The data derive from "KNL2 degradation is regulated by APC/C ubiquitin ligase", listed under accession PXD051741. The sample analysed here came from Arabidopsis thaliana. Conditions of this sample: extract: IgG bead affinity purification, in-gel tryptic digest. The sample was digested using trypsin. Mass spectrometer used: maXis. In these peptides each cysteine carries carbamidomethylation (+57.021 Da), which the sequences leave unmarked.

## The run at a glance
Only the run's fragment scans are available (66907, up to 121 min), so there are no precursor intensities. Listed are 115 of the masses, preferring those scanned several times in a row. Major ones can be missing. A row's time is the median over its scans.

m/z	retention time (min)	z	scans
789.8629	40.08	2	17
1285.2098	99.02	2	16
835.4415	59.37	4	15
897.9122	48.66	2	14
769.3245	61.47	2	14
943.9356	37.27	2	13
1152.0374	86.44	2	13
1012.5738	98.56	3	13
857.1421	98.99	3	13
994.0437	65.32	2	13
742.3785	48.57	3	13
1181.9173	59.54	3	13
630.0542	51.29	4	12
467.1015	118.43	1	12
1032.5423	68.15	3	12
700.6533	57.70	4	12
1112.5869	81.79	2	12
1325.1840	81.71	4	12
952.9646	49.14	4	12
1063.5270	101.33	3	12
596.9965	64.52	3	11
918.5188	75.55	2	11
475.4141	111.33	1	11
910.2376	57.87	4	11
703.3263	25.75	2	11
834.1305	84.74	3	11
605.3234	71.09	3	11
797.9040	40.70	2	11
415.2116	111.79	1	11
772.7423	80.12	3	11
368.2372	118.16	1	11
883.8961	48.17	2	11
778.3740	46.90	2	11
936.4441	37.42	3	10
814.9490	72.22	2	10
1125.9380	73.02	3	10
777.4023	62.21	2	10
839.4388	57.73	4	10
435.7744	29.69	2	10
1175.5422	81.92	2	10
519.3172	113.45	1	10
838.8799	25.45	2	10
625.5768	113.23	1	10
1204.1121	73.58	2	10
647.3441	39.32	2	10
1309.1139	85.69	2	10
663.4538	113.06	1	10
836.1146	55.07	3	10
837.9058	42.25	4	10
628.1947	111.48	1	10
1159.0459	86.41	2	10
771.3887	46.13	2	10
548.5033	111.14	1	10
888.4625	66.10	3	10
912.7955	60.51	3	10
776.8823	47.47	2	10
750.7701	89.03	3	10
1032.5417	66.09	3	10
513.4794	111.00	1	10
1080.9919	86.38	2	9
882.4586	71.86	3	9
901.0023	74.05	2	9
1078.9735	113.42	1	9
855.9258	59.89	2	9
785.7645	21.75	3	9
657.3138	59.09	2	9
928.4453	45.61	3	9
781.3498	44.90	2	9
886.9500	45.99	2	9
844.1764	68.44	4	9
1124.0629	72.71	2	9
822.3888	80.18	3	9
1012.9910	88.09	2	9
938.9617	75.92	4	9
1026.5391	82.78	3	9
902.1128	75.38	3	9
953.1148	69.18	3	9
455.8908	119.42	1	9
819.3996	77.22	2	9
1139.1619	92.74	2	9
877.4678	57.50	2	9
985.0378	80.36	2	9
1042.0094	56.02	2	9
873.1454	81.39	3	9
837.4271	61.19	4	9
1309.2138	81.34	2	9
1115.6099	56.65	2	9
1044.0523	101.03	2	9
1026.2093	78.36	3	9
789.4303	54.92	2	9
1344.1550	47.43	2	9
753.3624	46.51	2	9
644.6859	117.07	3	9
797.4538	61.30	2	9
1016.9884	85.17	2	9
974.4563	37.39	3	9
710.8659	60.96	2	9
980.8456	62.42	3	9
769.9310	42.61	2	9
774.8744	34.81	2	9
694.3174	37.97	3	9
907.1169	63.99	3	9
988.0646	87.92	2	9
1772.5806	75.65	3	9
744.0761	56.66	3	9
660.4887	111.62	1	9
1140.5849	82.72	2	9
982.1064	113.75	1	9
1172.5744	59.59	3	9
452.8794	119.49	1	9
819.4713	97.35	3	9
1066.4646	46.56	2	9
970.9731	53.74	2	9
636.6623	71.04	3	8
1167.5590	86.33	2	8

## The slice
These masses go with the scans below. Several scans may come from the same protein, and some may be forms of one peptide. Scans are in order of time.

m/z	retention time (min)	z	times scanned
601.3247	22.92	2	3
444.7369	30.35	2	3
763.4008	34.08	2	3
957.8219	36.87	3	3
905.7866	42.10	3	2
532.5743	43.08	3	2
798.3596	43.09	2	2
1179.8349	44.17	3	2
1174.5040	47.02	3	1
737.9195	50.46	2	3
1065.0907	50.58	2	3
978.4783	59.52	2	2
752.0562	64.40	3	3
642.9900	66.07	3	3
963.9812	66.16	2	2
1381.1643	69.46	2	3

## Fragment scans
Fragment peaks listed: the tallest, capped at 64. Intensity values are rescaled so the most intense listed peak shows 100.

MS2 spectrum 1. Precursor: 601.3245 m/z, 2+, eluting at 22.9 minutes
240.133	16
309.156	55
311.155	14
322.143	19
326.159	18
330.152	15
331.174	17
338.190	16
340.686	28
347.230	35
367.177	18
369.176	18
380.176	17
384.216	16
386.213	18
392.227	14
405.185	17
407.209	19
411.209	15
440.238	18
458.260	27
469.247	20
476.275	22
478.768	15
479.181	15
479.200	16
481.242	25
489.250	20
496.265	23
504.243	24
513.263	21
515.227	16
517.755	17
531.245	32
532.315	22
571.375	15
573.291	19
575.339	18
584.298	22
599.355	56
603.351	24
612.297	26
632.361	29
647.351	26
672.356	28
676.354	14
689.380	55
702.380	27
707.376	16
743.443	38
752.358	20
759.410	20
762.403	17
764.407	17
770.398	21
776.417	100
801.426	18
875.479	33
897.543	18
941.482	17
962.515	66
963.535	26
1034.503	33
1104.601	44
Hits:
#1 PAASVSGGVETVK, probability 0.99
Fragment ions:
240.133	16	b3
309.156	55	b4-H2O
311.155	14	?
322.143	19	?
326.159	18	?
330.152	15	?
331.174	17	?
338.190	16	?
340.686	28	?
347.230	35	y3
367.177	18	?
369.176	18	?
380.176	17	?
384.216	16	?
386.213	18	?
392.227	14	?
405.185	17	?
407.209	19	?
411.209	15	?
440.238	18	?
458.260	27	y4-H2O
469.247	20	?
476.275	22	y4
478.768	15	?
479.181	15	?
479.200	16	?
481.242	25	?
489.250	20	?
496.265	23	?
504.243	24	?
513.263	21	b6
515.227	16	?
517.755	17	?
531.245	32	?
532.315	22	?
571.375	15	?
573.291	19	?
575.339	18	y5
584.298	22	?
599.355	56	?
603.351	24	?
612.297	26	?
632.361	29	y6
647.351	26	?
672.356	28	y7-NH3
676.354	14	?
689.380	55	y7
702.380	27	?
707.376	16	?
743.443	38	?
752.358	20	?
759.410	20	?
762.403	17	?
764.407	17	?
770.398	21	?
776.417	100	y8
801.426	18	?
875.479	33	y9
897.543	18	?
941.482	17	?
962.515	66	y10
963.535	26	?
1034.503	33	?
1104.601	44	y12

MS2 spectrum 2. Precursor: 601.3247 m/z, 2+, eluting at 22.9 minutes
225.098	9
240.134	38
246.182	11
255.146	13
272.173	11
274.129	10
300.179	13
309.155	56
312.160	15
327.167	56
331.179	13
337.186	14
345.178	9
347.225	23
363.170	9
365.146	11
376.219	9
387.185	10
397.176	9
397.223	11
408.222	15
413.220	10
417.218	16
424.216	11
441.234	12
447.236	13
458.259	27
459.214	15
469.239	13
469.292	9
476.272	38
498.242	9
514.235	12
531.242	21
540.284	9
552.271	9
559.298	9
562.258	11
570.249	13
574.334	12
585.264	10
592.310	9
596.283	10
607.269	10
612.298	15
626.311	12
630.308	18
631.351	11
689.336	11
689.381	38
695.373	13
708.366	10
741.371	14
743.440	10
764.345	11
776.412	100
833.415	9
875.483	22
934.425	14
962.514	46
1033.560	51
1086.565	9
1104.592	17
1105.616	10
Same precursor as scan 1 and at about the same time. The peaks in common include scan 1's b3, y3, y4, y7, y8, y9, y10 and y12.
Hits:
#1 PAASVSGGVETVK, probability 0.99
Fragment ions:
225.098	9	?
240.134	38	b3
246.182	11	y2
255.146	13	?
272.173	11	?
274.129	10	?
300.179	13	?
309.155	56	b4-H2O
312.160	15	?
327.167	56	b4
331.179	13	?
337.186	14	?
345.178	9	int. ASVS
347.225	23	y3
363.170	9	?
365.146	11	?
376.219	9	?
387.185	10	int. GVET
397.176	9	?
397.223	11	?
408.222	15	b5-H2O
413.220	10	?
417.218	16	?
424.216	11	?
441.234	12	?
447.236	13	?
458.259	27	y4-H2O
459.214	15	?
469.239	13	?
469.292	9	?
476.272	38	y4
498.242	9	?
514.235	12	?
531.242	21	?
540.284	9	?
552.271	9	b7-H2O
559.298	9	?
562.258	11	?
570.249	13	?
574.334	12	?
585.264	10	?
592.310	9	precursor-H2O^2
596.283	10	?
607.269	10	?
612.298	15	?
626.311	12	?
630.308	18	?
631.351	11	?
689.336	11	?
689.381	38	y7
695.373	13	?
708.366	10	b9-H2O
741.371	14	?
743.440	10	?
764.345	11	?
776.412	100	y8
833.415	9	?
875.483	22	y9
934.425	14	?
962.514	46	y10
1033.560	51	y11
1086.565	9	y12-H2O
1104.592	17	y12
1105.616	10	?

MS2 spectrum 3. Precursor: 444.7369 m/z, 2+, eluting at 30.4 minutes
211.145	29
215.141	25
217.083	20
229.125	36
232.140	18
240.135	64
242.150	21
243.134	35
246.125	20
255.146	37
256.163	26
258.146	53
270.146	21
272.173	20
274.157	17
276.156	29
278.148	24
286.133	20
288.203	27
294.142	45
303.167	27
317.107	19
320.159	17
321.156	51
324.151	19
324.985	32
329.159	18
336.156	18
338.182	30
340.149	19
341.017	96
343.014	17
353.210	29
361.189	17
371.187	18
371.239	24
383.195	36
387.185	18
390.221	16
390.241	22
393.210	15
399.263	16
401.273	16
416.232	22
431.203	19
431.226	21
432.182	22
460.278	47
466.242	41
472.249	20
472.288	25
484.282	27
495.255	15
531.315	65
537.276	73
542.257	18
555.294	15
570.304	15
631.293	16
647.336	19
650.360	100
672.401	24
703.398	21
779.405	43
Hits: no reliable match

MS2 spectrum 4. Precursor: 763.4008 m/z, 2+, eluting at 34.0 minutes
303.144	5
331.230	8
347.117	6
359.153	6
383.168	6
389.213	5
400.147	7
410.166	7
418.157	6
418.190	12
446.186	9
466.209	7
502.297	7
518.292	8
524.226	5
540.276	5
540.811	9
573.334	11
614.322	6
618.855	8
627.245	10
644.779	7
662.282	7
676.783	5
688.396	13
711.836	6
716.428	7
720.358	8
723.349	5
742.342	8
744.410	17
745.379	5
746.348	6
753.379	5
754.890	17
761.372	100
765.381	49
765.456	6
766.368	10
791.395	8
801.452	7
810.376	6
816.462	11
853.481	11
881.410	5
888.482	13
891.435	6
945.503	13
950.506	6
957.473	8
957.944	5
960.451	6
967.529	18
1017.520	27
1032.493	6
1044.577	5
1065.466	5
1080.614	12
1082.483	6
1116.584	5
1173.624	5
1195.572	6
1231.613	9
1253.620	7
Hits:
#1 SSDGVLNHANSLLAK, probability 0.99
Fragment ions:
303.144	5	?
331.230	8	y3
347.117	6	b4
359.153	6	int. SDGV
383.168	6	?
389.213	5	?
400.147	7	?
410.166	7	?
418.157	6	?
418.190	12	a5
446.186	9	b5
466.209	7	?
502.297	7	?
518.292	8	?
524.226	5	?
540.276	5	?
540.811	9	y10^2
573.334	11	?
614.322	6	?
618.855	8	y12^2
627.245	10	?
644.779	7	?
662.282	7	?
676.783	5	?
688.396	13	?
711.836	6	?
716.428	7	y7
720.358	8	?
723.349	5	?
742.342	8	?
744.410	17	?
745.379	5	?
746.348	6	?
753.379	5	?
754.890	17	precursor-NH3^2
761.372	100	?
765.381	49	?
765.456	6	?
766.368	10	?
791.395	8	?
801.452	7	?
810.376	6	b8
816.462	11	?
853.481	11	y8
881.410	5	b9
888.482	13	?
891.435	6	?
945.503	13	?
950.506	6	y9-NH3
957.473	8	?
957.944	5	?
960.451	6	?
967.529	18	y9
1017.520	27	?
1032.493	6	?
1044.577	5	?
1065.466	5	b11-NH3
1080.614	12	y10
1082.483	6	b11
1116.584	5	?
1173.624	5	?
1195.572	6	b12
1231.613	9	?
1253.620	7	?

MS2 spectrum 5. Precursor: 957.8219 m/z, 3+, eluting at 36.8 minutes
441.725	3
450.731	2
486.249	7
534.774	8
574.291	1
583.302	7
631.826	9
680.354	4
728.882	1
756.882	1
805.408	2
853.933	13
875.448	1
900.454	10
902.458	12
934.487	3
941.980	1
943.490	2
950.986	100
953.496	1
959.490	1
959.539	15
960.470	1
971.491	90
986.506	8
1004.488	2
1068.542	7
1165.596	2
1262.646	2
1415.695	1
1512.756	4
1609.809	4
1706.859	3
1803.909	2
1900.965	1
Hits:
#1 RVDAGGASSVAPPPPPPTNVESGGEEVAVK, probability 0.90
Fragment ions:
441.725	3	b10-H2O^2
450.731	2	b10^2
486.249	7	b11^2
534.774	8	b12^2
574.291	1	b13-H2O^2
583.302	7	b13^2
631.826	9	b14^2
680.354	4	b15^2
728.882	1	b16^2
756.882	1	y15^2
805.408	2	y16^2
853.933	13	y17^2
875.448	1	y9
900.454	10	b10
902.458	12	y18^2
934.487	3	b20^2
941.980	1	y19-H2O^2
943.490	2	a11
950.986	100	y19^2
953.496	1	?
959.490	1	?
959.539	15	?
960.470	1	?
971.491	90	b11
986.506	8	y20^2
1004.488	2	y10
1068.542	7	b12
1165.596	2	b13
1262.646	2	b14
1415.695	1	y14
1512.756	4	y15
1609.809	4	y16
1706.859	3	y17
1803.909	2	y18
1900.965	1	y19

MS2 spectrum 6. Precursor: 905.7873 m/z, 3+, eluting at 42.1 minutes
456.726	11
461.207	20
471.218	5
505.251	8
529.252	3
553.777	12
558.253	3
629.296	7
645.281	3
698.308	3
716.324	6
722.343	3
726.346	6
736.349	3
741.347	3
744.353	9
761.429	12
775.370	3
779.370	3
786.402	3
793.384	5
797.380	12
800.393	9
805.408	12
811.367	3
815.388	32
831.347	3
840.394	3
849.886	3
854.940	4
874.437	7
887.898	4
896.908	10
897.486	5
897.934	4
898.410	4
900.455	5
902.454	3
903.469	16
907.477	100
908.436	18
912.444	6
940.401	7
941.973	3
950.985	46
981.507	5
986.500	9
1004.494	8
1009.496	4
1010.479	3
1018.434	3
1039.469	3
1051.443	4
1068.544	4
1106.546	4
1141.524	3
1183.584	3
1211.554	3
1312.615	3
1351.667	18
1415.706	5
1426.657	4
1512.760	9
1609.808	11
Relative to scan 5, the neutral mass is about 156.10 Da lighter. Shared peaks include that scan's y10, y14, y15, y16, y16^2, y18^2, y19^2 and y20^2. Moved by the same mass: scan 5's b10 to 744.35 (b9 here), b11 to 815.39 (b10 here), b12 to 912.44 (b11 here), b13 to 1009.50 (b12 here), b14 to 1106.55 (b13 here).
Hits:
#1 VDAGGASSVAPPPPPPTNVESGGEEVAVK, probability 0.90
Fragment ions:
456.726	11	?
461.207	20	?
471.218	5	b6
505.251	8	?
529.252	3	?
553.777	12	?
558.253	3	b7
629.296	7	?
645.281	3	b8
698.308	3	?
716.324	6	?
722.343	3	?
726.346	6	b9-H2O
736.349	3	?
741.347	3	?
744.353	9	b9
761.429	12	?
775.370	3	?
779.370	3	?
786.402	3	?
793.384	5	?
797.380	12	b10-H2O
800.393	9	?
805.408	12	y16^2
811.367	3	?
815.388	32	b10
831.347	3	?
840.394	3	?
849.886	3	?
854.940	4	?
874.437	7	?
887.898	4	?
896.908	10	?
897.486	5	?
897.934	4	?
898.410	4	?
900.455	5	?
902.454	3	y18^2
903.469	16	?
907.477	100	?
908.436	18	?
912.444	6	b11
940.401	7	?
941.973	3	y19-H2O^2
950.985	46	y19^2
981.507	5	a12
986.500	9	y20^2
1004.494	8	y10
1009.496	4	b12
1010.479	3	?
1018.434	3	?
1039.469	3	?
1051.443	4	?
1068.544	4	?
1106.546	4	b13
1141.524	3	?
1183.584	3	?
1211.554	3	?
1312.615	3	?
1351.667	18	?
1415.706	5	y14
1426.657	4	?
1512.760	9	y15
1609.808	11	y16
Likely co-fragmented peptide: LAEM(ox)PADSGYPAYLAAR (2+, m/z 906.44): 461.21 is b4, 629.30 is b6, 761.43 is y7, 1051.44 is b10, 1068.54 is y10, 1351.67 is y13

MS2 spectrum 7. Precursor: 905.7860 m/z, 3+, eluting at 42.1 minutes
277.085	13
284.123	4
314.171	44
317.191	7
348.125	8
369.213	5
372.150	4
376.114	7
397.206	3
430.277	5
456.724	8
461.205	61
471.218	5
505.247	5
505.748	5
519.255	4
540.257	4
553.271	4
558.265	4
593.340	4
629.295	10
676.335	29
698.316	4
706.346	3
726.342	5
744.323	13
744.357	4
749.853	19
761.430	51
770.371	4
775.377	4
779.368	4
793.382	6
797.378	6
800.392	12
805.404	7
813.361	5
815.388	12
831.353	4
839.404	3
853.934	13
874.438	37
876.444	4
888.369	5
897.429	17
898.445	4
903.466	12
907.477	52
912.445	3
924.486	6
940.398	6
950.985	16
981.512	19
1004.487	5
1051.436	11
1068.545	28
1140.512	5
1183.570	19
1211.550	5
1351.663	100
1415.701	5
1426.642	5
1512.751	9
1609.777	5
Same precursor as scan 6 and at about the same time. Recurring here: that scan's b9, b10, b11, y10, y14, y15, y16^2 and y19^2.
Hits:
#1 VDAGGASSVAPPPPPPTNVESGGEEVAVK, probability 0.90
Fragment ions:
277.085	13	?
284.123	4	?
314.171	44	?
317.191	7	?
348.125	8	?
369.213	5	?
372.150	4	?
376.114	7	?
397.206	3	?
430.277	5	?
456.724	8	?
461.205	61	?
471.218	5	b6
505.247	5	?
505.748	5	?
519.255	4	?
540.257	4	?
553.271	4	?
558.265	4	?
593.340	4	?
629.295	10	?
676.335	29	?
698.316	4	?
706.346	3	?
726.342	5	b9-H2O
744.323	13	?
744.357	4	b9
749.853	19	?
761.430	51	?
770.371	4	?
775.377	4	?
779.368	4	?
793.382	6	?
797.378	6	b10-H2O
800.392	12	?
805.404	7	y16^2
813.361	5	?
815.388	12	b10
831.353	4	?
839.404	3	?
853.934	13	y17^2
874.438	37	?
876.444	4	?
888.369	5	?
897.429	17	?
898.445	4	?
903.466	12	?
907.477	52	?
912.445	3	b11
924.486	6	?
940.398	6	?
950.985	16	y19^2
981.512	19	?
1004.487	5	y10
1051.436	11	?
1068.545	28	?
1140.512	5	?
1183.570	19	?
1211.550	5	?
1351.663	100	?
1415.701	5	y14
1426.642	5	?
1512.751	9	y15
1609.777	5	?
Likely co-fragmented peptide: LAEM(ox)PADSGYPAYLAAR (2+, m/z 906.44): 314.17 is b3, 317.19 is y3, 430.28 is y4, 461.21 is b4, 593.34 is y5, 629.30 is b6, 744.32 is b7, 761.43 is y7, 831.35 is b8, 924.49 is y8, 981.51 is y9, 1051.44 is b10, 1068.55 is y10, 1183.57 is y11, 1351.66 is y13

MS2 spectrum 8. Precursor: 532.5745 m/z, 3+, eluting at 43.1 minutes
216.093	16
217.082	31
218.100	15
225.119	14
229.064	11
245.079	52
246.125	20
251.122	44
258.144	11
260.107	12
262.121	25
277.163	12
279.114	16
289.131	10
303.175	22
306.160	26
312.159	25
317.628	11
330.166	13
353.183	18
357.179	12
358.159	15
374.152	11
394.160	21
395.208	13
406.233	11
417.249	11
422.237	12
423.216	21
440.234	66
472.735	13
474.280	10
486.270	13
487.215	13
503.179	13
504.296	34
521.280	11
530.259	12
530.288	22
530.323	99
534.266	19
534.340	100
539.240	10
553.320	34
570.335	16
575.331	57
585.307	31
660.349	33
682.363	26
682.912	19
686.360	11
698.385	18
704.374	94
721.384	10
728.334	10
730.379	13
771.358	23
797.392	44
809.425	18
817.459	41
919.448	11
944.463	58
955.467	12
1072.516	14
Hits:
#1 MFNMQFDELHQR, probability 0.99
Fragment ions:
216.093	16	?
217.082	31	?
218.100	15	?
225.119	14	?
229.064	11	?
245.079	52	?
246.125	20	?
251.122	44	a2
258.144	11	?
260.107	12	?
262.121	25	?
277.163	12	y4^2
279.114	16	b2
289.131	10	?
303.175	22	y2
306.160	26	?
312.159	25	?
317.628	11	?
330.166	13	?
353.183	18	?
357.179	12	?
358.159	15	?
374.152	11	int. NMQ
394.160	21	?
395.208	13	?
406.233	11	?
417.249	11	?
422.237	12	?
423.216	21	y3-NH3
440.234	66	y3
472.735	13	y7^2
474.280	10	?
486.270	13	?
487.215	13	?
503.179	13	?
504.296	34	?
521.280	11	?
530.259	12	?
530.288	22	?
530.323	99	?
534.266	19	?
534.340	100	?
539.240	10	?
553.320	34	y4
570.335	16	?
575.331	57	?
585.307	31	?
660.349	33	?
682.363	26	y5
682.912	19	?
686.360	11	?
698.385	18	?
704.374	94	?
721.384	10	?
728.334	10	?
730.379	13	?
771.358	23	?
797.392	44	y6
809.425	18	?
817.459	41	?
919.448	11	?
944.463	58	y7
955.467	12	?
1072.516	14	y8
Likely co-fragmented peptide: DEIEAVVMR (2+, m/z 531.27): 306.16 is y2, 358.16 is b3, 504.30 is y4, 575.33 is y5, 704.37 is y6, 817.46 is y7

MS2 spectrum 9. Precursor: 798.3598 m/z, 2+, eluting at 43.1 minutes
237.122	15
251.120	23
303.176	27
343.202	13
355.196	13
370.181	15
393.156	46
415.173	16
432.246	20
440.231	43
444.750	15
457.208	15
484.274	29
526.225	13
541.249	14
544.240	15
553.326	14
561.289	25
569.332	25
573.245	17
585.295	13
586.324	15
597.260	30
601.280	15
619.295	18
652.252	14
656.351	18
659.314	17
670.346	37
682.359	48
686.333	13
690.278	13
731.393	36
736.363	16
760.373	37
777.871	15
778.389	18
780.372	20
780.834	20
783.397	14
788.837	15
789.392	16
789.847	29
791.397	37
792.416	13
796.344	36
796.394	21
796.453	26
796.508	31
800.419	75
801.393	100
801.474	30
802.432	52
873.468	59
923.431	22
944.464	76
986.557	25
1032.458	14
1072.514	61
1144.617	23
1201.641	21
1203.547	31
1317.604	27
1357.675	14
The same neutral mass as scan 8, at another charge and at about the same time. Recurring here: scan 8's y2, y3, y4, y5, y7 and y8.
Hits:
#1 MFNMQFDELHQR, probability 0.99
Fragment ions:
237.122	15	?
251.120	23	a2
303.176	27	y2
343.202	13	?
355.196	13	?
370.181	15	?
393.156	46	b3
415.173	16	?
432.246	20	?
440.231	43	y3
444.750	15	?
457.208	15	?
484.274	29	?
526.225	13	?
541.249	14	?
544.240	15	?
553.326	14	y4
561.289	25	?
569.332	25	?
573.245	17	?
585.295	13	?
586.324	15	?
597.260	30	?
601.280	15	?
619.295	18	?
652.252	14	b5
656.351	18	?
659.314	17	y10^2
670.346	37	?
682.359	48	y5
686.333	13	?
690.278	13	?
731.393	36	?
736.363	16	?
760.373	37	?
777.871	15	?
778.389	18	?
780.372	20	y6-NH3
780.834	20	?
783.397	14	?
788.837	15	?
789.392	16	?
789.847	29	precursor-NH3^2
791.397	37	?
792.416	13	?
796.344	36	?
796.394	21	?
796.453	26	?
796.508	31	?
800.419	75	?
801.393	100	?
801.474	30	?
802.432	52	?
873.468	59	?
923.431	22	?
944.464	76	y7
986.557	25	?
1032.458	14	?
1072.514	61	y8
1144.617	23	?
1201.641	21	?
1203.547	31	y9
1317.604	27	y10
1357.675	14	?

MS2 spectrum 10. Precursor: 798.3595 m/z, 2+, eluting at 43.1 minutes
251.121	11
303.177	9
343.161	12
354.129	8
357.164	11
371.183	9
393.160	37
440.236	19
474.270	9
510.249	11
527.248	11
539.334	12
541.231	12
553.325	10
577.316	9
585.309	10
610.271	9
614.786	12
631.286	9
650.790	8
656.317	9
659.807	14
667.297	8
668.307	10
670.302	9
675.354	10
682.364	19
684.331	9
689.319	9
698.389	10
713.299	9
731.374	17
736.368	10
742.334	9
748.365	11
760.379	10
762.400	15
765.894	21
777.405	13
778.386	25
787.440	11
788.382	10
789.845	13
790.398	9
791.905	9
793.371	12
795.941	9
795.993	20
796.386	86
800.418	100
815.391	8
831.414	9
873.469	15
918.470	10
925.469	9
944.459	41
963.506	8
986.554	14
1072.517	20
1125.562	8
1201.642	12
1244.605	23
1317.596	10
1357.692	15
The same precursor as scan 9 and at about the same time. The peaks in common include that scan's b3, y2, y3, y4, y5, y7, y8 and y10.
Hits:
#1 MFNMQFDELHQR, probability 0.99
Fragment ions:
251.121	11	a2
303.177	9	y2
343.161	12	?
354.129	8	?
357.164	11	?
371.183	9	?
393.160	37	b3
440.236	19	y3
474.270	9	?
510.249	11	?
527.248	11	?
539.334	12	?
541.231	12	?
553.325	10	y4
577.316	9	?
585.309	10	?
610.271	9	?
614.786	12	?
631.286	9	?
650.790	8	y10-NH3^2
656.317	9	?
659.807	14	?
667.297	8	?
668.307	10	?
670.302	9	?
675.354	10	?
682.364	19	y5
684.331	9	?
689.319	9	?
698.389	10	?
713.299	9	?
731.374	17	?
736.368	10	?
742.334	9	?
748.365	11	?
760.379	10	?
762.400	15	?
765.894	21	?
777.405	13	?
778.386	25	?
787.440	11	?
788.382	10	?
789.845	13	precursor-NH3^2
790.398	9	?
791.905	9	?
793.371	12	?
795.941	9	?
795.993	20	?
796.386	86	?
800.418	100	?
815.391	8	?
831.414	9	?
873.469	15	?
918.470	10	?
925.469	9	?
944.459	41	y7
963.506	8	?
986.554	14	?
1072.517	20	y8
1125.562	8	?
1201.642	12	?
1244.605	23	?
1317.596	10	y10
1357.692	15	?

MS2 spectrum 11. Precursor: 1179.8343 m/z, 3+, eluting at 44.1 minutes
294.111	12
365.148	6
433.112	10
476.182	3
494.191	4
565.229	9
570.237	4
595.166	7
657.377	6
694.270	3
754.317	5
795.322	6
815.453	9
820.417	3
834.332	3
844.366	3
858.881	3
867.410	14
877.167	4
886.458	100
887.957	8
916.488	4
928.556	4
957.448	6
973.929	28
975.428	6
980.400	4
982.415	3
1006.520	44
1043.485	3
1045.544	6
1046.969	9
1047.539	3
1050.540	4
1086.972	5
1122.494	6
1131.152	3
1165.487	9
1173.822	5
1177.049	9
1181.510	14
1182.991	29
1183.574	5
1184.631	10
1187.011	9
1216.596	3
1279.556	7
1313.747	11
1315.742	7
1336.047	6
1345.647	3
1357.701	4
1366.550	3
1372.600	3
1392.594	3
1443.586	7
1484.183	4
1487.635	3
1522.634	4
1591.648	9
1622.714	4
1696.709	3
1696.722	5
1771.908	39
Hits:
#1 HMEEVQLPDEEHLETEPEAEGQGQTEAEAM(ox)Q, probability 0.90
Fragment ions:
294.111	12	y2
365.148	6	y3
433.112	10	?
476.182	3	y4-H2O
494.191	4	y4
565.229	9	y5
570.237	4	?
595.166	7	?
657.377	6	?
694.270	3	y6
754.317	5	b6
795.322	6	y7
815.453	9	?
820.417	3	?
834.332	3	?
844.366	3	?
858.881	3	b14^2
867.410	14	b7
877.167	4	?
886.458	100	?
887.957	8	?
916.488	4	?
928.556	4	?
957.448	6	?
973.929	28	b16^2
975.428	6	?
980.400	4	y9
982.415	3	?
1006.520	44	?
1043.485	3	?
1045.544	6	?
1046.969	9	?
1047.539	3	?
1050.540	4	?
1086.972	5	b18^2
1122.494	6	b19^2
1131.152	3	?
1165.487	9	y11
1173.822	5	precursor-H2O^3
1177.049	9	?
1181.510	14	?
1182.991	29	?
1183.574	5	?
1184.631	10	?
1187.011	9	b20^2
1216.596	3	?
1279.556	7	b22^2
1313.747	11	?
1315.742	7	?
1336.047	6	y24^2
1345.647	3	?
1357.701	4	?
1366.550	3	?
1372.600	3	?
1392.594	3	y25^2
1443.586	7	?
1484.183	4	?
1487.635	3	?
1522.634	4	?
1591.648	9	y15
1622.714	4	b29^2
1696.709	3	?
1696.722	5	?
1771.908	39	?

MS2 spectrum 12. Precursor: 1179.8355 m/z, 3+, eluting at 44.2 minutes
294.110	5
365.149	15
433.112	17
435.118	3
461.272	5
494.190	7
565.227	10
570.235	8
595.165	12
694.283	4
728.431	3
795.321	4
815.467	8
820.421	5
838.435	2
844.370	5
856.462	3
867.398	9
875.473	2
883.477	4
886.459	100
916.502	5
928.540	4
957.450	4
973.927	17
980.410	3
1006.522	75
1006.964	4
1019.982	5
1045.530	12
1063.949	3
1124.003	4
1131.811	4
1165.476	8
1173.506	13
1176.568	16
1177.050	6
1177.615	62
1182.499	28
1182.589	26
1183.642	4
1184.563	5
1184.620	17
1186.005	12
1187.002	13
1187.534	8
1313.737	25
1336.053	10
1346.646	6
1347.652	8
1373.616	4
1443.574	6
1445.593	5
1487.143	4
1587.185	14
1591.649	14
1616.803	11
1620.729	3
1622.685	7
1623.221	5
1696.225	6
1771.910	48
The same precursor as scan 11 and at about the same time. Shared peaks include scan 11's y4, y5, y6, y7, y9, y11, y15 and y24^2.
Hits:
#1 HMEEVQLPDEEHLETEPEAEGQGQTEAEAM(ox)Q, probability 0.90
Fragment ions:
294.110	5	y2
365.149	15	y3
433.112	17	?
435.118	3	?
461.272	5	?
494.190	7	y4
565.227	10	y5
570.235	8	?
595.165	12	?
694.283	4	y6
728.431	3	?
795.321	4	y7
815.467	8	?
820.421	5	?
838.435	2	?
844.370	5	?
856.462	3	?
867.398	9	b7
875.473	2	?
883.477	4	?
886.459	100	?
916.502	5	?
928.540	4	?
957.450	4	?
973.927	17	b16^2
980.410	3	y9
1006.522	75	?
1006.964	4	?
1019.982	5	?
1045.530	12	?
1063.949	3	?
1124.003	4	?
1131.811	4	?
1165.476	8	y11
1173.506	13	?
1176.568	16	?
1177.050	6	?
1177.615	62	?
1182.499	28	?
1182.589	26	?
1183.642	4	?
1184.563	5	?
1184.620	17	?
1186.005	12	?
1187.002	13	b20^2
1187.534	8	?
1313.737	25	?
1336.053	10	y24^2
1346.646	6	?
1347.652	8	?
1373.616	4	?
1443.574	6	?
1445.593	5	?
1487.143	4	b26^2
1587.185	14	b28^2
1591.649	14	y15
1616.803	11	?
1620.729	3	?
1622.685	7	b29^2
1623.221	5	?
1696.225	6	b30^2
1771.910	48	?

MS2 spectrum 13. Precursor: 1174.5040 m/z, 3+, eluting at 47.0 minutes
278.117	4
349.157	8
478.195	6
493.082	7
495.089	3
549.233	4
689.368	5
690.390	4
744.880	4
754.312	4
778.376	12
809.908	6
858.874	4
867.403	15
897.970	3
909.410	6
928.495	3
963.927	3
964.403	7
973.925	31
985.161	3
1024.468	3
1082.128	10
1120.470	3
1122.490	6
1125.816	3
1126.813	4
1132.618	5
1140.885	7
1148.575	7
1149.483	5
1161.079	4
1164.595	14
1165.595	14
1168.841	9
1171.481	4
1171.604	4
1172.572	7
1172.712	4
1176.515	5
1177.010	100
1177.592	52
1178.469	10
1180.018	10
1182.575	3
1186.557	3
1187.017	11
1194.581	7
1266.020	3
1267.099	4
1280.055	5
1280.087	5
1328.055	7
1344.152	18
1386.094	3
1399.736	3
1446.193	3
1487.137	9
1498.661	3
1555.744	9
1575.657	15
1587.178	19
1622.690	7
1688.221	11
Compared with scan 11, this peptide measures about 15.99 Da lighter. The peaks in common include that scan's b6, b7, b14^2, b16^2, b19^2, b20^2 and b29^2. Moved by the same mass: that scan's y2 to 278.12, y3 to 349.16, y4 to 478.20, y5 to 549.23, y9 to 964.40.
Hits:
#1 HMEEVQLPDEEHLETEPEAEGQGQTEAEAMQ, probability 0.90
Fragment ions:
278.117	4	y2
349.157	8	y3
478.195	6	y4
493.082	7	?
495.089	3	?
549.233	4	y5
689.368	5	?
690.390	4	?
744.880	4	?
754.312	4	b6
778.376	12	?
809.908	6	?
858.874	4	b14^2
867.403	15	b7
897.970	3	?
909.410	6	b15^2
928.495	3	?
963.927	3	?
964.403	7	y9
973.925	31	b16^2
985.161	3	?
1024.468	3	?
1082.128	10	?
1120.470	3	?
1122.490	6	b19^2
1125.816	3	?
1126.813	4	?
1132.618	5	?
1140.885	7	?
1148.575	7	?
1149.483	5	y11
1161.079	4	?
1164.595	14	?
1165.595	14	?
1168.841	9	?
1171.481	4	?
1171.604	4	?
1172.572	7	?
1172.712	4	?
1176.515	5	?
1177.010	100	?
1177.592	52	?
1178.469	10	?
1180.018	10	?
1182.575	3	?
1186.557	3	?
1187.017	11	b20^2
1194.581	7	?
1266.020	3	?
1267.099	4	?
1280.055	5	?
1280.087	5	?
1328.055	7	y24^2
1344.152	18	?
1386.094	3	?
1399.736	3	?
1446.193	3	?
1487.137	9	b26^2
1498.661	3	?
1555.744	9	?
1575.657	15	y15
1587.178	19	b28^2
1622.690	7	b29^2
1688.221	11	b30^2

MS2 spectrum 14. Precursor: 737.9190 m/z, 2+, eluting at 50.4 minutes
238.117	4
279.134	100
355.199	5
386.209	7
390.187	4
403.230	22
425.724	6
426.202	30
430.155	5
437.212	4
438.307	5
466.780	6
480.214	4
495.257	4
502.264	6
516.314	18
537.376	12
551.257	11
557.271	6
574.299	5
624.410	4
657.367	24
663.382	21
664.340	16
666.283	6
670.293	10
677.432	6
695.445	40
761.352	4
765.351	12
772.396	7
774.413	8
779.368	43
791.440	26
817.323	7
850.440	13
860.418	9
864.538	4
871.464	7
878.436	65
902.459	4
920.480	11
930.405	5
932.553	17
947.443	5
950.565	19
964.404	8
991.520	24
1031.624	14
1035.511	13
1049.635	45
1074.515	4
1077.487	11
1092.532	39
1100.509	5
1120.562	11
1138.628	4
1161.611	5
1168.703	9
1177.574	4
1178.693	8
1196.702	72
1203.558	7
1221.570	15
Hits:
#1 KPIVVSAPASVFPY, probability 0.99
Fragment ions:
238.117	4	?
279.134	100	y2
355.199	5	int. VSAP
386.209	7	?
390.187	4	?
403.230	22	?
425.724	6	?
426.202	30	y3
430.155	5	?
437.212	4	?
438.307	5	b4
466.780	6	b10-H2O^2
480.214	4	?
495.257	4	?
502.264	6	int. PASVF
516.314	18	b11-H2O^2
537.376	12	b5
551.257	11	?
557.271	6	?
574.299	5	?
624.410	4	b6
657.367	24	?
663.382	21	?
664.340	16	?
666.283	6	?
670.293	10	?
677.432	6	b7-H2O
695.445	40	b7
761.352	4	?
765.351	12	?
772.396	7	?
774.413	8	?
779.368	43	?
791.440	26	?
817.323	7	?
850.440	13	?
860.418	9	?
864.538	4	?
871.464	7	?
878.436	65	?
902.459	4	?
920.480	11	?
930.405	5	?
932.553	17	b10-H2O
947.443	5	?
950.565	19	b10
964.404	8	?
991.520	24	?
1031.624	14	b11-H2O
1035.511	13	?
1049.635	45	b11
1074.515	4	?
1077.487	11	?
1092.532	39	?
1100.509	5	?
1120.562	11	?
1138.628	4	?
1161.611	5	?
1168.703	9	a12
1177.574	4	?
1178.693	8	b12-H2O
1196.702	72	b12
1203.558	7	?
1221.570	15	?

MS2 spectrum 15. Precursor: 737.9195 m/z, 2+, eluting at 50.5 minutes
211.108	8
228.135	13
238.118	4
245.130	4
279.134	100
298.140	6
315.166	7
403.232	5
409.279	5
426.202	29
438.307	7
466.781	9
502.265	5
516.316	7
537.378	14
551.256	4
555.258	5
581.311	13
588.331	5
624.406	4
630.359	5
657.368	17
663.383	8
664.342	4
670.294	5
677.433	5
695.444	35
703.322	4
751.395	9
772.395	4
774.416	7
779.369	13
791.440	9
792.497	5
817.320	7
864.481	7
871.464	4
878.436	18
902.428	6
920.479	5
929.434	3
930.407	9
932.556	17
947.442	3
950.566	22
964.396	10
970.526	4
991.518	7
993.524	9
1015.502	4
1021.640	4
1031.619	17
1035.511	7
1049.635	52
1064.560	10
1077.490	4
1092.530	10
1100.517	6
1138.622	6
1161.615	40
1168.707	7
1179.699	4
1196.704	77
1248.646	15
The same precursor as scan 14 and at about the same time. The peaks in common include that scan's b5, b6, b7, b10, b11, b12, y2 and y3.
Hits:
#1 KPIVVSAPASVFPY, probability 0.99
Fragment ions:
211.108	8	?
228.135	13	?
238.118	4	?
245.130	4	int. FP
279.134	100	y2
298.140	6	?
315.166	7	?
403.232	5	?
409.279	5	int. PIVV
426.202	29	y3
438.307	7	b4
466.781	9	b10-H2O^2
502.265	5	int. PASVF
516.316	7	b11-H2O^2
537.378	14	b5
551.256	4	?
555.258	5	?
581.311	13	?
588.331	5	?
624.406	4	b6
630.359	5	?
657.368	17	?
663.383	8	?
664.342	4	?
670.294	5	?
677.433	5	b7-H2O
695.444	35	b7
703.322	4	?
751.395	9	?
772.395	4	?
774.416	7	?
779.369	13	?
791.440	9	?
792.497	5	b8
817.320	7	?
864.481	7	?
871.464	4	?
878.436	18	?
902.428	6	?
920.479	5	?
929.434	3	?
930.407	9	?
932.556	17	b10-H2O
947.442	3	?
950.566	22	b10
964.396	10	?
970.526	4	?
991.518	7	?
993.524	9	?
1015.502	4	?
1021.640	4	a11
1031.619	17	b11-H2O
1035.511	7	?
1049.635	52	b11
1064.560	10	?
1077.490	4	?
1092.530	10	?
1100.517	6	?
1138.622	6	?
1161.615	40	?
1168.707	7	a12
1179.699	4	?
1196.704	77	b12
1248.646	15	?

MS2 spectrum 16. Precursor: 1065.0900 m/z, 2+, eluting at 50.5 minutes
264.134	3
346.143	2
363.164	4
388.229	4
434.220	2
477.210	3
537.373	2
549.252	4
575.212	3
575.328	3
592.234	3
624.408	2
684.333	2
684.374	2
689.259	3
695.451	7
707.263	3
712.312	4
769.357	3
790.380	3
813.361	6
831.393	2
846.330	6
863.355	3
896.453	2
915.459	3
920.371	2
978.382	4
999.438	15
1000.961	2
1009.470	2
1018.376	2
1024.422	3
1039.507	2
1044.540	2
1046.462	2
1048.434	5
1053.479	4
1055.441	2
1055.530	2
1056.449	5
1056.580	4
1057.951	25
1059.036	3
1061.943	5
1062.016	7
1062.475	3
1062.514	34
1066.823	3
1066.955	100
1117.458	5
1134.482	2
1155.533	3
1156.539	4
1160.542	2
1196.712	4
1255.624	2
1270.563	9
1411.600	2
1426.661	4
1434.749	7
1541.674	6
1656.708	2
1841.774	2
Hits:
#1 KPIVVSAPASVFPYVAN(deam)GGVR, probability 0.45
Fragment ions:
264.134	3	?
346.143	2	?
363.164	4	?
388.229	4	y4
434.220	2	?
477.210	3	?
537.373	2	b5
549.252	4	?
575.212	3	?
575.328	3	?
592.234	3	?
624.408	2	b6
684.333	2	?
684.374	2	?
689.259	3	?
695.451	7	b7
707.263	3	?
712.312	4	?
769.357	3	?
790.380	3	?
813.361	6	?
831.393	2	?
846.330	6	?
863.355	3	?
896.453	2	?
915.459	3	?
920.371	2	?
978.382	4	?
999.438	15	?
1000.961	2	?
1009.470	2	?
1018.376	2	?
1024.422	3	?
1039.507	2	?
1044.540	2	?
1046.462	2	?
1048.434	5	?
1053.479	4	?
1055.441	2	?
1055.530	2	?
1056.449	5	?
1056.580	4	precursor-NH3^2
1057.951	25	?
1059.036	3	?
1061.943	5	?
1062.016	7	?
1062.475	3	?
1062.514	34	?
1066.823	3	?
1066.955	100	?
1117.458	5	?
1134.482	2	?
1155.533	3	?
1156.539	4	?
1160.542	2	?
1196.712	4	b12
1255.624	2	?
1270.563	9	?
1411.600	2	?
1426.661	4	?
1434.749	7	y14
1541.674	6	?
1656.708	2	?
1841.774	2	?

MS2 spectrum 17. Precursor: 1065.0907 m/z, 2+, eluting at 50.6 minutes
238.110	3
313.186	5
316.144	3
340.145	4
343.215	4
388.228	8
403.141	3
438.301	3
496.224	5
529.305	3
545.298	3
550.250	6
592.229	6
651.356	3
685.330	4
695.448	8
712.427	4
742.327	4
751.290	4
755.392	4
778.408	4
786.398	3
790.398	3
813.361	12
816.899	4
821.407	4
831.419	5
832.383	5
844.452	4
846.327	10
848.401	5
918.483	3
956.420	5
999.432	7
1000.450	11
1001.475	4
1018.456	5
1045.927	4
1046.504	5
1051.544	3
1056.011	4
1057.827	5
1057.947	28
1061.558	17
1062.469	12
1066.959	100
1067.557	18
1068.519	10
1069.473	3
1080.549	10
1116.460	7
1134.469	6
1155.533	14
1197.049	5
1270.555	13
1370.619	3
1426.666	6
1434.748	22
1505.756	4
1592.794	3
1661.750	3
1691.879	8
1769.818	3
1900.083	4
Relative to scan 15, the neutral mass is about 654.34 Da heavier. The peaks in common include that scan's b4 and b7. Shifted by that mass: scan 15's y3 to 1080.55 (y10 here).
Hits:
#1 KPIVVSAPASVFPYVAN(deam)GGVR, probability 0.55
Fragment ions:
238.110	3	?
313.186	5	?
316.144	3	?
340.145	4	?
343.215	4	?
388.228	8	y4
403.141	3	?
438.301	3	b4
496.224	5	?
529.305	3	?
545.298	3	?
550.250	6	?
592.229	6	?
651.356	3	?
685.330	4	?
695.448	8	b7
712.427	4	?
742.327	4	?
751.290	4	?
755.392	4	?
778.408	4	?
786.398	3	?
790.398	3	?
813.361	12	?
816.899	4	?
821.407	4	?
831.419	5	?
832.383	5	?
844.452	4	?
846.327	10	?
848.401	5	?
918.483	3	?
956.420	5	?
999.432	7	?
1000.450	11	?
1001.475	4	?
1018.456	5	?
1045.927	4	?
1046.504	5	?
1051.544	3	?
1056.011	4	?
1057.827	5	?
1057.947	28	?
1061.558	17	?
1062.469	12	?
1066.959	100	?
1067.557	18	?
1068.519	10	?
1069.473	3	?
1080.549	10	y10
1116.460	7	?
1134.469	6	?
1155.533	14	?
1197.049	5	?
1270.555	13	?
1370.619	3	?
1426.666	6	?
1434.748	22	y14
1505.756	4	y15
1592.794	3	y16
1661.750	3	?
1691.879	8	y17
1769.818	3	?
1900.083	4	?

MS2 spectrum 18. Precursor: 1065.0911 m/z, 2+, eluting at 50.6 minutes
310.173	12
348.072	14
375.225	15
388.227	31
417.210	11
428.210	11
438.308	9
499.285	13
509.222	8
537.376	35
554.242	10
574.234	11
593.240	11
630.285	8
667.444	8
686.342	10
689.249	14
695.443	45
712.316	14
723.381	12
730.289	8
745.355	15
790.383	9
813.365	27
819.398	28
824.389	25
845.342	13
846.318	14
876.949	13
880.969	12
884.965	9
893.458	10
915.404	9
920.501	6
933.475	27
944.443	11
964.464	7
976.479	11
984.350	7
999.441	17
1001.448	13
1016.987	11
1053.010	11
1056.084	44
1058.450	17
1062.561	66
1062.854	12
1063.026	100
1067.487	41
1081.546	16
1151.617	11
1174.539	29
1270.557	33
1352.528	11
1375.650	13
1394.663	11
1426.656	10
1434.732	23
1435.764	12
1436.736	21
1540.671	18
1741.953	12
Against scan 15, the neutral mass is about 654.34 Da heavier. Recurring here: that scan's b4, b5 and b7. Shifted by that mass: scan 15's y2 to 933.48 (y9 here).
Hits:
#1 KPIVVSAPASVFPYVAN(deam)GGVR, probability 0.55
Fragment ions:
310.173	12	?
348.072	14	?
375.225	15	?
388.227	31	y4
417.210	11	?
428.210	11	?
438.308	9	b4
499.285	13	?
509.222	8	?
537.376	35	b5
554.242	10	?
574.234	11	?
593.240	11	?
630.285	8	?
667.444	8	a7
686.342	10	?
689.249	14	?
695.443	45	b7
712.316	14	?
723.381	12	?
730.289	8	?
745.355	15	?
790.383	9	?
813.365	27	?
819.398	28	y8-NH3
824.389	25	?
845.342	13	?
846.318	14	?
876.949	13	?
880.969	12	?
884.965	9	?
893.458	10	?
915.404	9	?
920.501	6	?
933.475	27	y9
944.443	11	?
964.464	7	?
976.479	11	?
984.350	7	?
999.441	17	?
1001.448	13	?
1016.987	11	?
1053.010	11	?
1056.084	44	precursor-H2O^2
1058.450	17	?
1062.561	66	?
1062.854	12	?
1063.026	100	?
1067.487	41	?
1081.546	16	?
1151.617	11	?
1174.539	29	?
1270.557	33	?
1352.528	11	?
1375.650	13	?
1394.663	11	?
1426.656	10	?
1434.732	23	y14
1435.764	12	?
1436.736	21	?
1540.671	18	?
1741.953	12	b17

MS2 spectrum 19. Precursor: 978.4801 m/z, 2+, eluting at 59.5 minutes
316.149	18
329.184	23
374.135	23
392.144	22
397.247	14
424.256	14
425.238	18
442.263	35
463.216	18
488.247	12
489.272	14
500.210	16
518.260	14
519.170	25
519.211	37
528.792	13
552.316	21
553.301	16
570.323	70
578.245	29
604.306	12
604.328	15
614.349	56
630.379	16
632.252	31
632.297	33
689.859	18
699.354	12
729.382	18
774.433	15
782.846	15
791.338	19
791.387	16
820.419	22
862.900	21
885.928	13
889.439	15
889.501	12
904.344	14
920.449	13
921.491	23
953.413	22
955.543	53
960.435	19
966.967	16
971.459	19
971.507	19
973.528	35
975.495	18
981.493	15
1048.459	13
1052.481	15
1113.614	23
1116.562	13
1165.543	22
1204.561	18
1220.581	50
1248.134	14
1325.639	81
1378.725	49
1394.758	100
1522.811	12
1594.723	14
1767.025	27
Hits:
#1 SVEFDPSGSYLGIAASDIK, probability 0.55
Fragment ions:
316.149	18	b3
329.184	23	?
374.135	23	?
392.144	22	?
397.247	14	?
424.256	14	?
425.238	18	?
442.263	35	?
463.216	18	b4
488.247	12	?
489.272	14	?
500.210	16	?
518.260	14	?
519.170	25	?
519.211	37	?
528.792	13	?
552.316	21	?
553.301	16	?
570.323	70	?
578.245	29	b5
604.306	12	?
604.328	15	y6
614.349	56	?
630.379	16	?
632.252	31	?
632.297	33	?
689.859	18	y14^2
699.354	12	?
729.382	18	?
774.433	15	y8
782.846	15	?
791.338	19	?
791.387	16	?
820.419	22	?
862.900	21	?
885.928	13	?
889.439	15	?
889.501	12	?
904.344	14	?
920.449	13	?
921.491	23	?
953.413	22	?
955.543	53	?
960.435	19	?
966.967	16	?
971.459	19	?
971.507	19	?
973.528	35	?
975.495	18	?
981.493	15	?
1048.459	13	?
1052.481	15	?
1113.614	23	?
1116.562	13	?
1165.543	22	?
1204.561	18	?
1220.581	50	?
1248.134	14	?
1325.639	81	?
1378.725	49	y14
1394.758	100	?
1522.811	12	?
1594.723	14	?
1767.025	27	?

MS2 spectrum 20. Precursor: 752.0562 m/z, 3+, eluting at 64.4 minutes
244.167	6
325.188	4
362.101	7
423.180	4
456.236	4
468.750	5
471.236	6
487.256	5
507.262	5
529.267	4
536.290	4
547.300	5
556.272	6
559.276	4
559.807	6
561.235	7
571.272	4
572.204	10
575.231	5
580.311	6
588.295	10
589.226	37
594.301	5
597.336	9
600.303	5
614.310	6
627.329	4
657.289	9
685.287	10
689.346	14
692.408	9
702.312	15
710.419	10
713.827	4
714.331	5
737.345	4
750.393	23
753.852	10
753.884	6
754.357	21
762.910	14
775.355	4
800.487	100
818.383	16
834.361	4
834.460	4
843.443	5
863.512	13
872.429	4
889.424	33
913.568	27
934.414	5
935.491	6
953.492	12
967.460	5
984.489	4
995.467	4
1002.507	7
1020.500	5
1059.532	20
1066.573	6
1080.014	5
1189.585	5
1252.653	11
Hits:
#1 QAVVQAIQDLEGIAETTNEPK, probability 0.99
Fragment ions:
244.167	6	y2
325.188	4	?
362.101	7	?
423.180	4	?
456.236	4	?
468.750	5	?
471.236	6	?
487.256	5	y4
507.262	5	?
529.267	4	?
536.290	4	?
547.300	5	?
556.272	6	?
559.276	4	?
559.807	6	?
561.235	7	?
571.272	4	y5-NH3
572.204	10	?
575.231	5	?
580.311	6	b6-NH3
588.295	10	y5
589.226	37	?
594.301	5	?
597.336	9	b6
600.303	5	?
614.310	6	?
627.329	4	?
657.289	9	?
685.287	10	?
689.346	14	y6
692.408	9	b7-H2O
702.312	15	?
710.419	10	b7
713.827	4	?
714.331	5	?
737.345	4	?
750.393	23	?
753.852	10	?
753.884	6	?
754.357	21	?
762.910	14	?
775.355	4	?
800.487	100	?
818.383	16	y7
834.361	4	?
834.460	4	?
843.443	5	?
863.512	13	?
872.429	4	?
889.424	33	y8
913.568	27	?
934.414	5	?
935.491	6	b9-H2O
953.492	12	b9
967.460	5	?
984.489	4	y9-H2O
995.467	4	?
1002.507	7	y9
1020.500	5	?
1059.532	20	y10
1066.573	6	b10
1080.014	5	?
1189.585	5	?
1252.653	11	b12

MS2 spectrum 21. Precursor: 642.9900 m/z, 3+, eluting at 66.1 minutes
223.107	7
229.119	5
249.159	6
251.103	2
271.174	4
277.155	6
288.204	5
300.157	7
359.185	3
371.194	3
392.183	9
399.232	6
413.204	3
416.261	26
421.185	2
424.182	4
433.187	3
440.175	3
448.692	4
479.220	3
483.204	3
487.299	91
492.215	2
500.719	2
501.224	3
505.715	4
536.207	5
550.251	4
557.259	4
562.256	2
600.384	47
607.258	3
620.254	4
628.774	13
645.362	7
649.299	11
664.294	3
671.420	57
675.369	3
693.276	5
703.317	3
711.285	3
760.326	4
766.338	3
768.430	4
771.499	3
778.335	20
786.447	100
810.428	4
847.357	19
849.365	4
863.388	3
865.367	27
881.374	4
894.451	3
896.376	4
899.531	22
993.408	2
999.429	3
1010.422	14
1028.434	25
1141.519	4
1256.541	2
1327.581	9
Hits:
#1 GPHEDLESYLDAIAQLR, probability 0.99
Fragment ions:
223.107	7	int. SY-CO
229.119	5	int. DL
249.159	6	int. YL-CO
251.103	2	int. SY
271.174	4	y2-NH3
277.155	6	int. YL
288.204	5	y2
300.157	7	int. LDA
359.185	3	?
371.194	3	int. DAIA
392.183	9	int. YLD
399.232	6	y3-NH3
413.204	3	?
416.261	26	y3
421.185	2	b4
424.182	4	b8-H2O^2
433.187	3	b8^2
440.175	3	?
448.692	4	?
479.220	3	?
483.204	3	?
487.299	91	y4
492.215	2	?
500.719	2	?
501.224	3	?
505.715	4	b9-H2O^2
536.207	5	b5
550.251	4	?
557.259	4	?
562.256	2	b10-H2O^2
600.384	47	y5
607.258	3	?
620.254	4	?
628.774	13	b11^2
645.362	7	?
649.299	11	b6
664.294	3	b12^2
671.420	57	y6
675.369	3	?
693.276	5	?
703.317	3	?
711.285	3	?
760.326	4	b7-H2O
766.338	3	?
768.430	4	y7-H2O
771.499	3	?
778.335	20	b7
786.447	100	y7
810.428	4	?
847.357	19	b8-H2O
849.365	4	?
863.388	3	?
865.367	27	b8
881.374	4	?
894.451	3	?
896.376	4	?
899.531	22	y8
993.408	2	?
999.429	3	?
1010.422	14	b9-H2O
1028.434	25	b9
1141.519	4	b10
1256.541	2	b11
1327.581	9	b12

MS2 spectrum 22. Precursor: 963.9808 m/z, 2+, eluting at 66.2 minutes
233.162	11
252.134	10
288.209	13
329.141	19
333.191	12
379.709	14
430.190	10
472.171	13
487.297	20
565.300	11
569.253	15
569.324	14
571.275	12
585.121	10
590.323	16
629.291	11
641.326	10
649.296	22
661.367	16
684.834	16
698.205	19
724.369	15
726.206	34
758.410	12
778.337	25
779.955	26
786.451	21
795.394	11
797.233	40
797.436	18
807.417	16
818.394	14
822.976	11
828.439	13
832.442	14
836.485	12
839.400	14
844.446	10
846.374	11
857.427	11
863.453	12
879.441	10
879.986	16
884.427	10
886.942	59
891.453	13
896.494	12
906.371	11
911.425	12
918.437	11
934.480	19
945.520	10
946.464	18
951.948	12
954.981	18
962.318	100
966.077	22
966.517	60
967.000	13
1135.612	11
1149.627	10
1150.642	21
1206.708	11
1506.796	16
The same neutral mass as scan 21, at another charge and at about the same time. Recurring here: that scan's b6, b7, y2, y4 and y7.
Hits:
#1 GPHEDLESYLDAIAQLR, probability 0.90
Fragment ions:
233.162	11	?
252.134	10	?
288.209	13	y2
329.141	19	?
333.191	12	?
379.709	14	?
430.190	10	?
472.171	13	?
487.297	20	y4
565.300	11	?
569.253	15	?
569.324	14	?
571.275	12	?
585.121	10	?
590.323	16	?
629.291	11	?
641.326	10	?
649.296	22	b6
661.367	16	?
684.834	16	?
698.205	19	?
724.369	15	?
726.206	34	?
758.410	12	?
778.337	25	b7
779.955	26	?
786.451	21	y7
795.394	11	?
797.233	40	?
797.436	18	?
807.417	16	?
818.394	14	?
822.976	11	?
828.439	13	?
832.442	14	?
836.485	12	?
839.400	14	?
844.446	10	?
846.374	11	?
857.427	11	?
863.453	12	?
879.441	10	?
879.986	16	?
884.427	10	?
886.942	59	y15^2
891.453	13	?
896.494	12	?
906.371	11	?
911.425	12	?
918.437	11	?
934.480	19	?
945.520	10	?
946.464	18	?
951.948	12	?
954.981	18	precursor-H2O^2
962.318	100	?
966.077	22	?
966.517	60	?
967.000	13	?
1135.612	11	?
1149.627	10	y10
1150.642	21	?
1206.708	11	?
1506.796	16	y13

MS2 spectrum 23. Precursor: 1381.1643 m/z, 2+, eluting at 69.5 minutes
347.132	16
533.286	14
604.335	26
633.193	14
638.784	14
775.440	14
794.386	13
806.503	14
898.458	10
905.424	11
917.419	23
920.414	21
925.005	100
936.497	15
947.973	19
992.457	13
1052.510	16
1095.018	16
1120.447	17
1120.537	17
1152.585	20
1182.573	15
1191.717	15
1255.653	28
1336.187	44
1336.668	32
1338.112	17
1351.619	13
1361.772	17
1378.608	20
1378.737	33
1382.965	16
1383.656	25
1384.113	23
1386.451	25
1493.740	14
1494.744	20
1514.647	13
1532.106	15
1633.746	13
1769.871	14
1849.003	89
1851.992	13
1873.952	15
Hits:
#1 SFLSADANSVEFDPSGSYLGIAASDIK, probability 0.60
Fragment ions:
347.132	16	?
533.286	14	y5
604.335	26	y6
633.193	14	?
638.784	14	?
775.440	14	?
794.386	13	?
806.503	14	?
898.458	10	?
905.424	11	?
917.419	23	?
920.414	21	?
925.005	100	?
936.497	15	?
947.973	19	?
992.457	13	b10
1052.510	16	?
1095.018	16	?
1120.447	17	?
1120.537	17	?
1152.585	20	?
1182.573	15	?
1191.717	15	?
1255.653	28	?
1336.187	44	?
1336.668	32	?
1338.112	17	?
1351.619	13	?
1361.772	17	?
1378.608	20	?
1378.737	33	y14
1382.965	16	?
1383.656	25	?
1384.113	23	?
1386.451	25	?
1493.740	14	y15
1494.744	20	y15 M+1
1514.647	13	?
1532.106	15	?
1633.746	13	?
1769.871	14	y17
1849.003	89	?
1851.992	13	?
1873.952	15	?

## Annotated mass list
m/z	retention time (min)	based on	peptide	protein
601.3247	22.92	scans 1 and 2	PAASVSGGVETVK	T1N15.25 (Q9LP61)
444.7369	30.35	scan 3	no label	-
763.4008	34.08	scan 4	SSDGVLNHANSLLAK	EXO70A1
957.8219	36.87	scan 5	RVDAGGASSVAPPPPPPTNVESGGEEVAVK	T1N15.25 (Q9LP61)
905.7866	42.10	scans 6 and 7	VDAGGASSVAPPPPPPTNVESGGEEVAVK	T1N15.25 (Q9LP61)
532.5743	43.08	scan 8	MFNMQFDELHQR	EXO70A1
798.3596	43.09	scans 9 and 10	MFNMQFDELHQR	EXO70A1
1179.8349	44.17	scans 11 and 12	HMEEVQLPDEEHLETEPEAEGQGQTEAEAM(ox)Q	T1N15.25 (Q9LP61)
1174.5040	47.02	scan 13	HMEEVQLPDEEHLETEPEAEGQGQTEAEAMQ	T1N15.25 (Q9LP61)
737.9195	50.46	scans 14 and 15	KPIVVSAPASVFPY	T1N15.25 (Q9LP61)
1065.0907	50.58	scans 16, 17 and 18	KPIVVSAPASVFPYVAN(deam)GGVR (uncertain)	T1N15.25 (Q9LP61), if the peptide is right
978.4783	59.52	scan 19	SVEFDPSGSYLGIAASDIK (uncertain)	PRP19B, if the peptide is right
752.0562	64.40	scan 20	QAVVQAIQDLEGIAETTNEPK	T1N15.25 (Q9LP61)
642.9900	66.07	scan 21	GPHEDLESYLDAIAQLR	EXO70A1
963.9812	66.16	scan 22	GPHEDLESYLDAIAQLR	EXO70A1
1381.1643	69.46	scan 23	SFLSADANSVEFDPSGSYLGIAASDIK (uncertain)	PRP19B, if the peptide is right

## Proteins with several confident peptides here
- Scans 1, 2, 5, 6, 7, 11, 12, 13, 14, 15 and 20: 6 peptides of T1N15.25 (Q9LP61). These scans cover residues 373-385, 401-414, 428-457 and 539-590 of its 594 residues. Scans 16, 17 and 18 may belong here too.
- Scans 4, 8, 9, 10, 21 and 22: 3 peptides of Exocyst complex component EXO70A1 (EXO70A1, Q9LZD3). These scans cover residues 93-109, 123-137 and 554-565 of its 638 residues.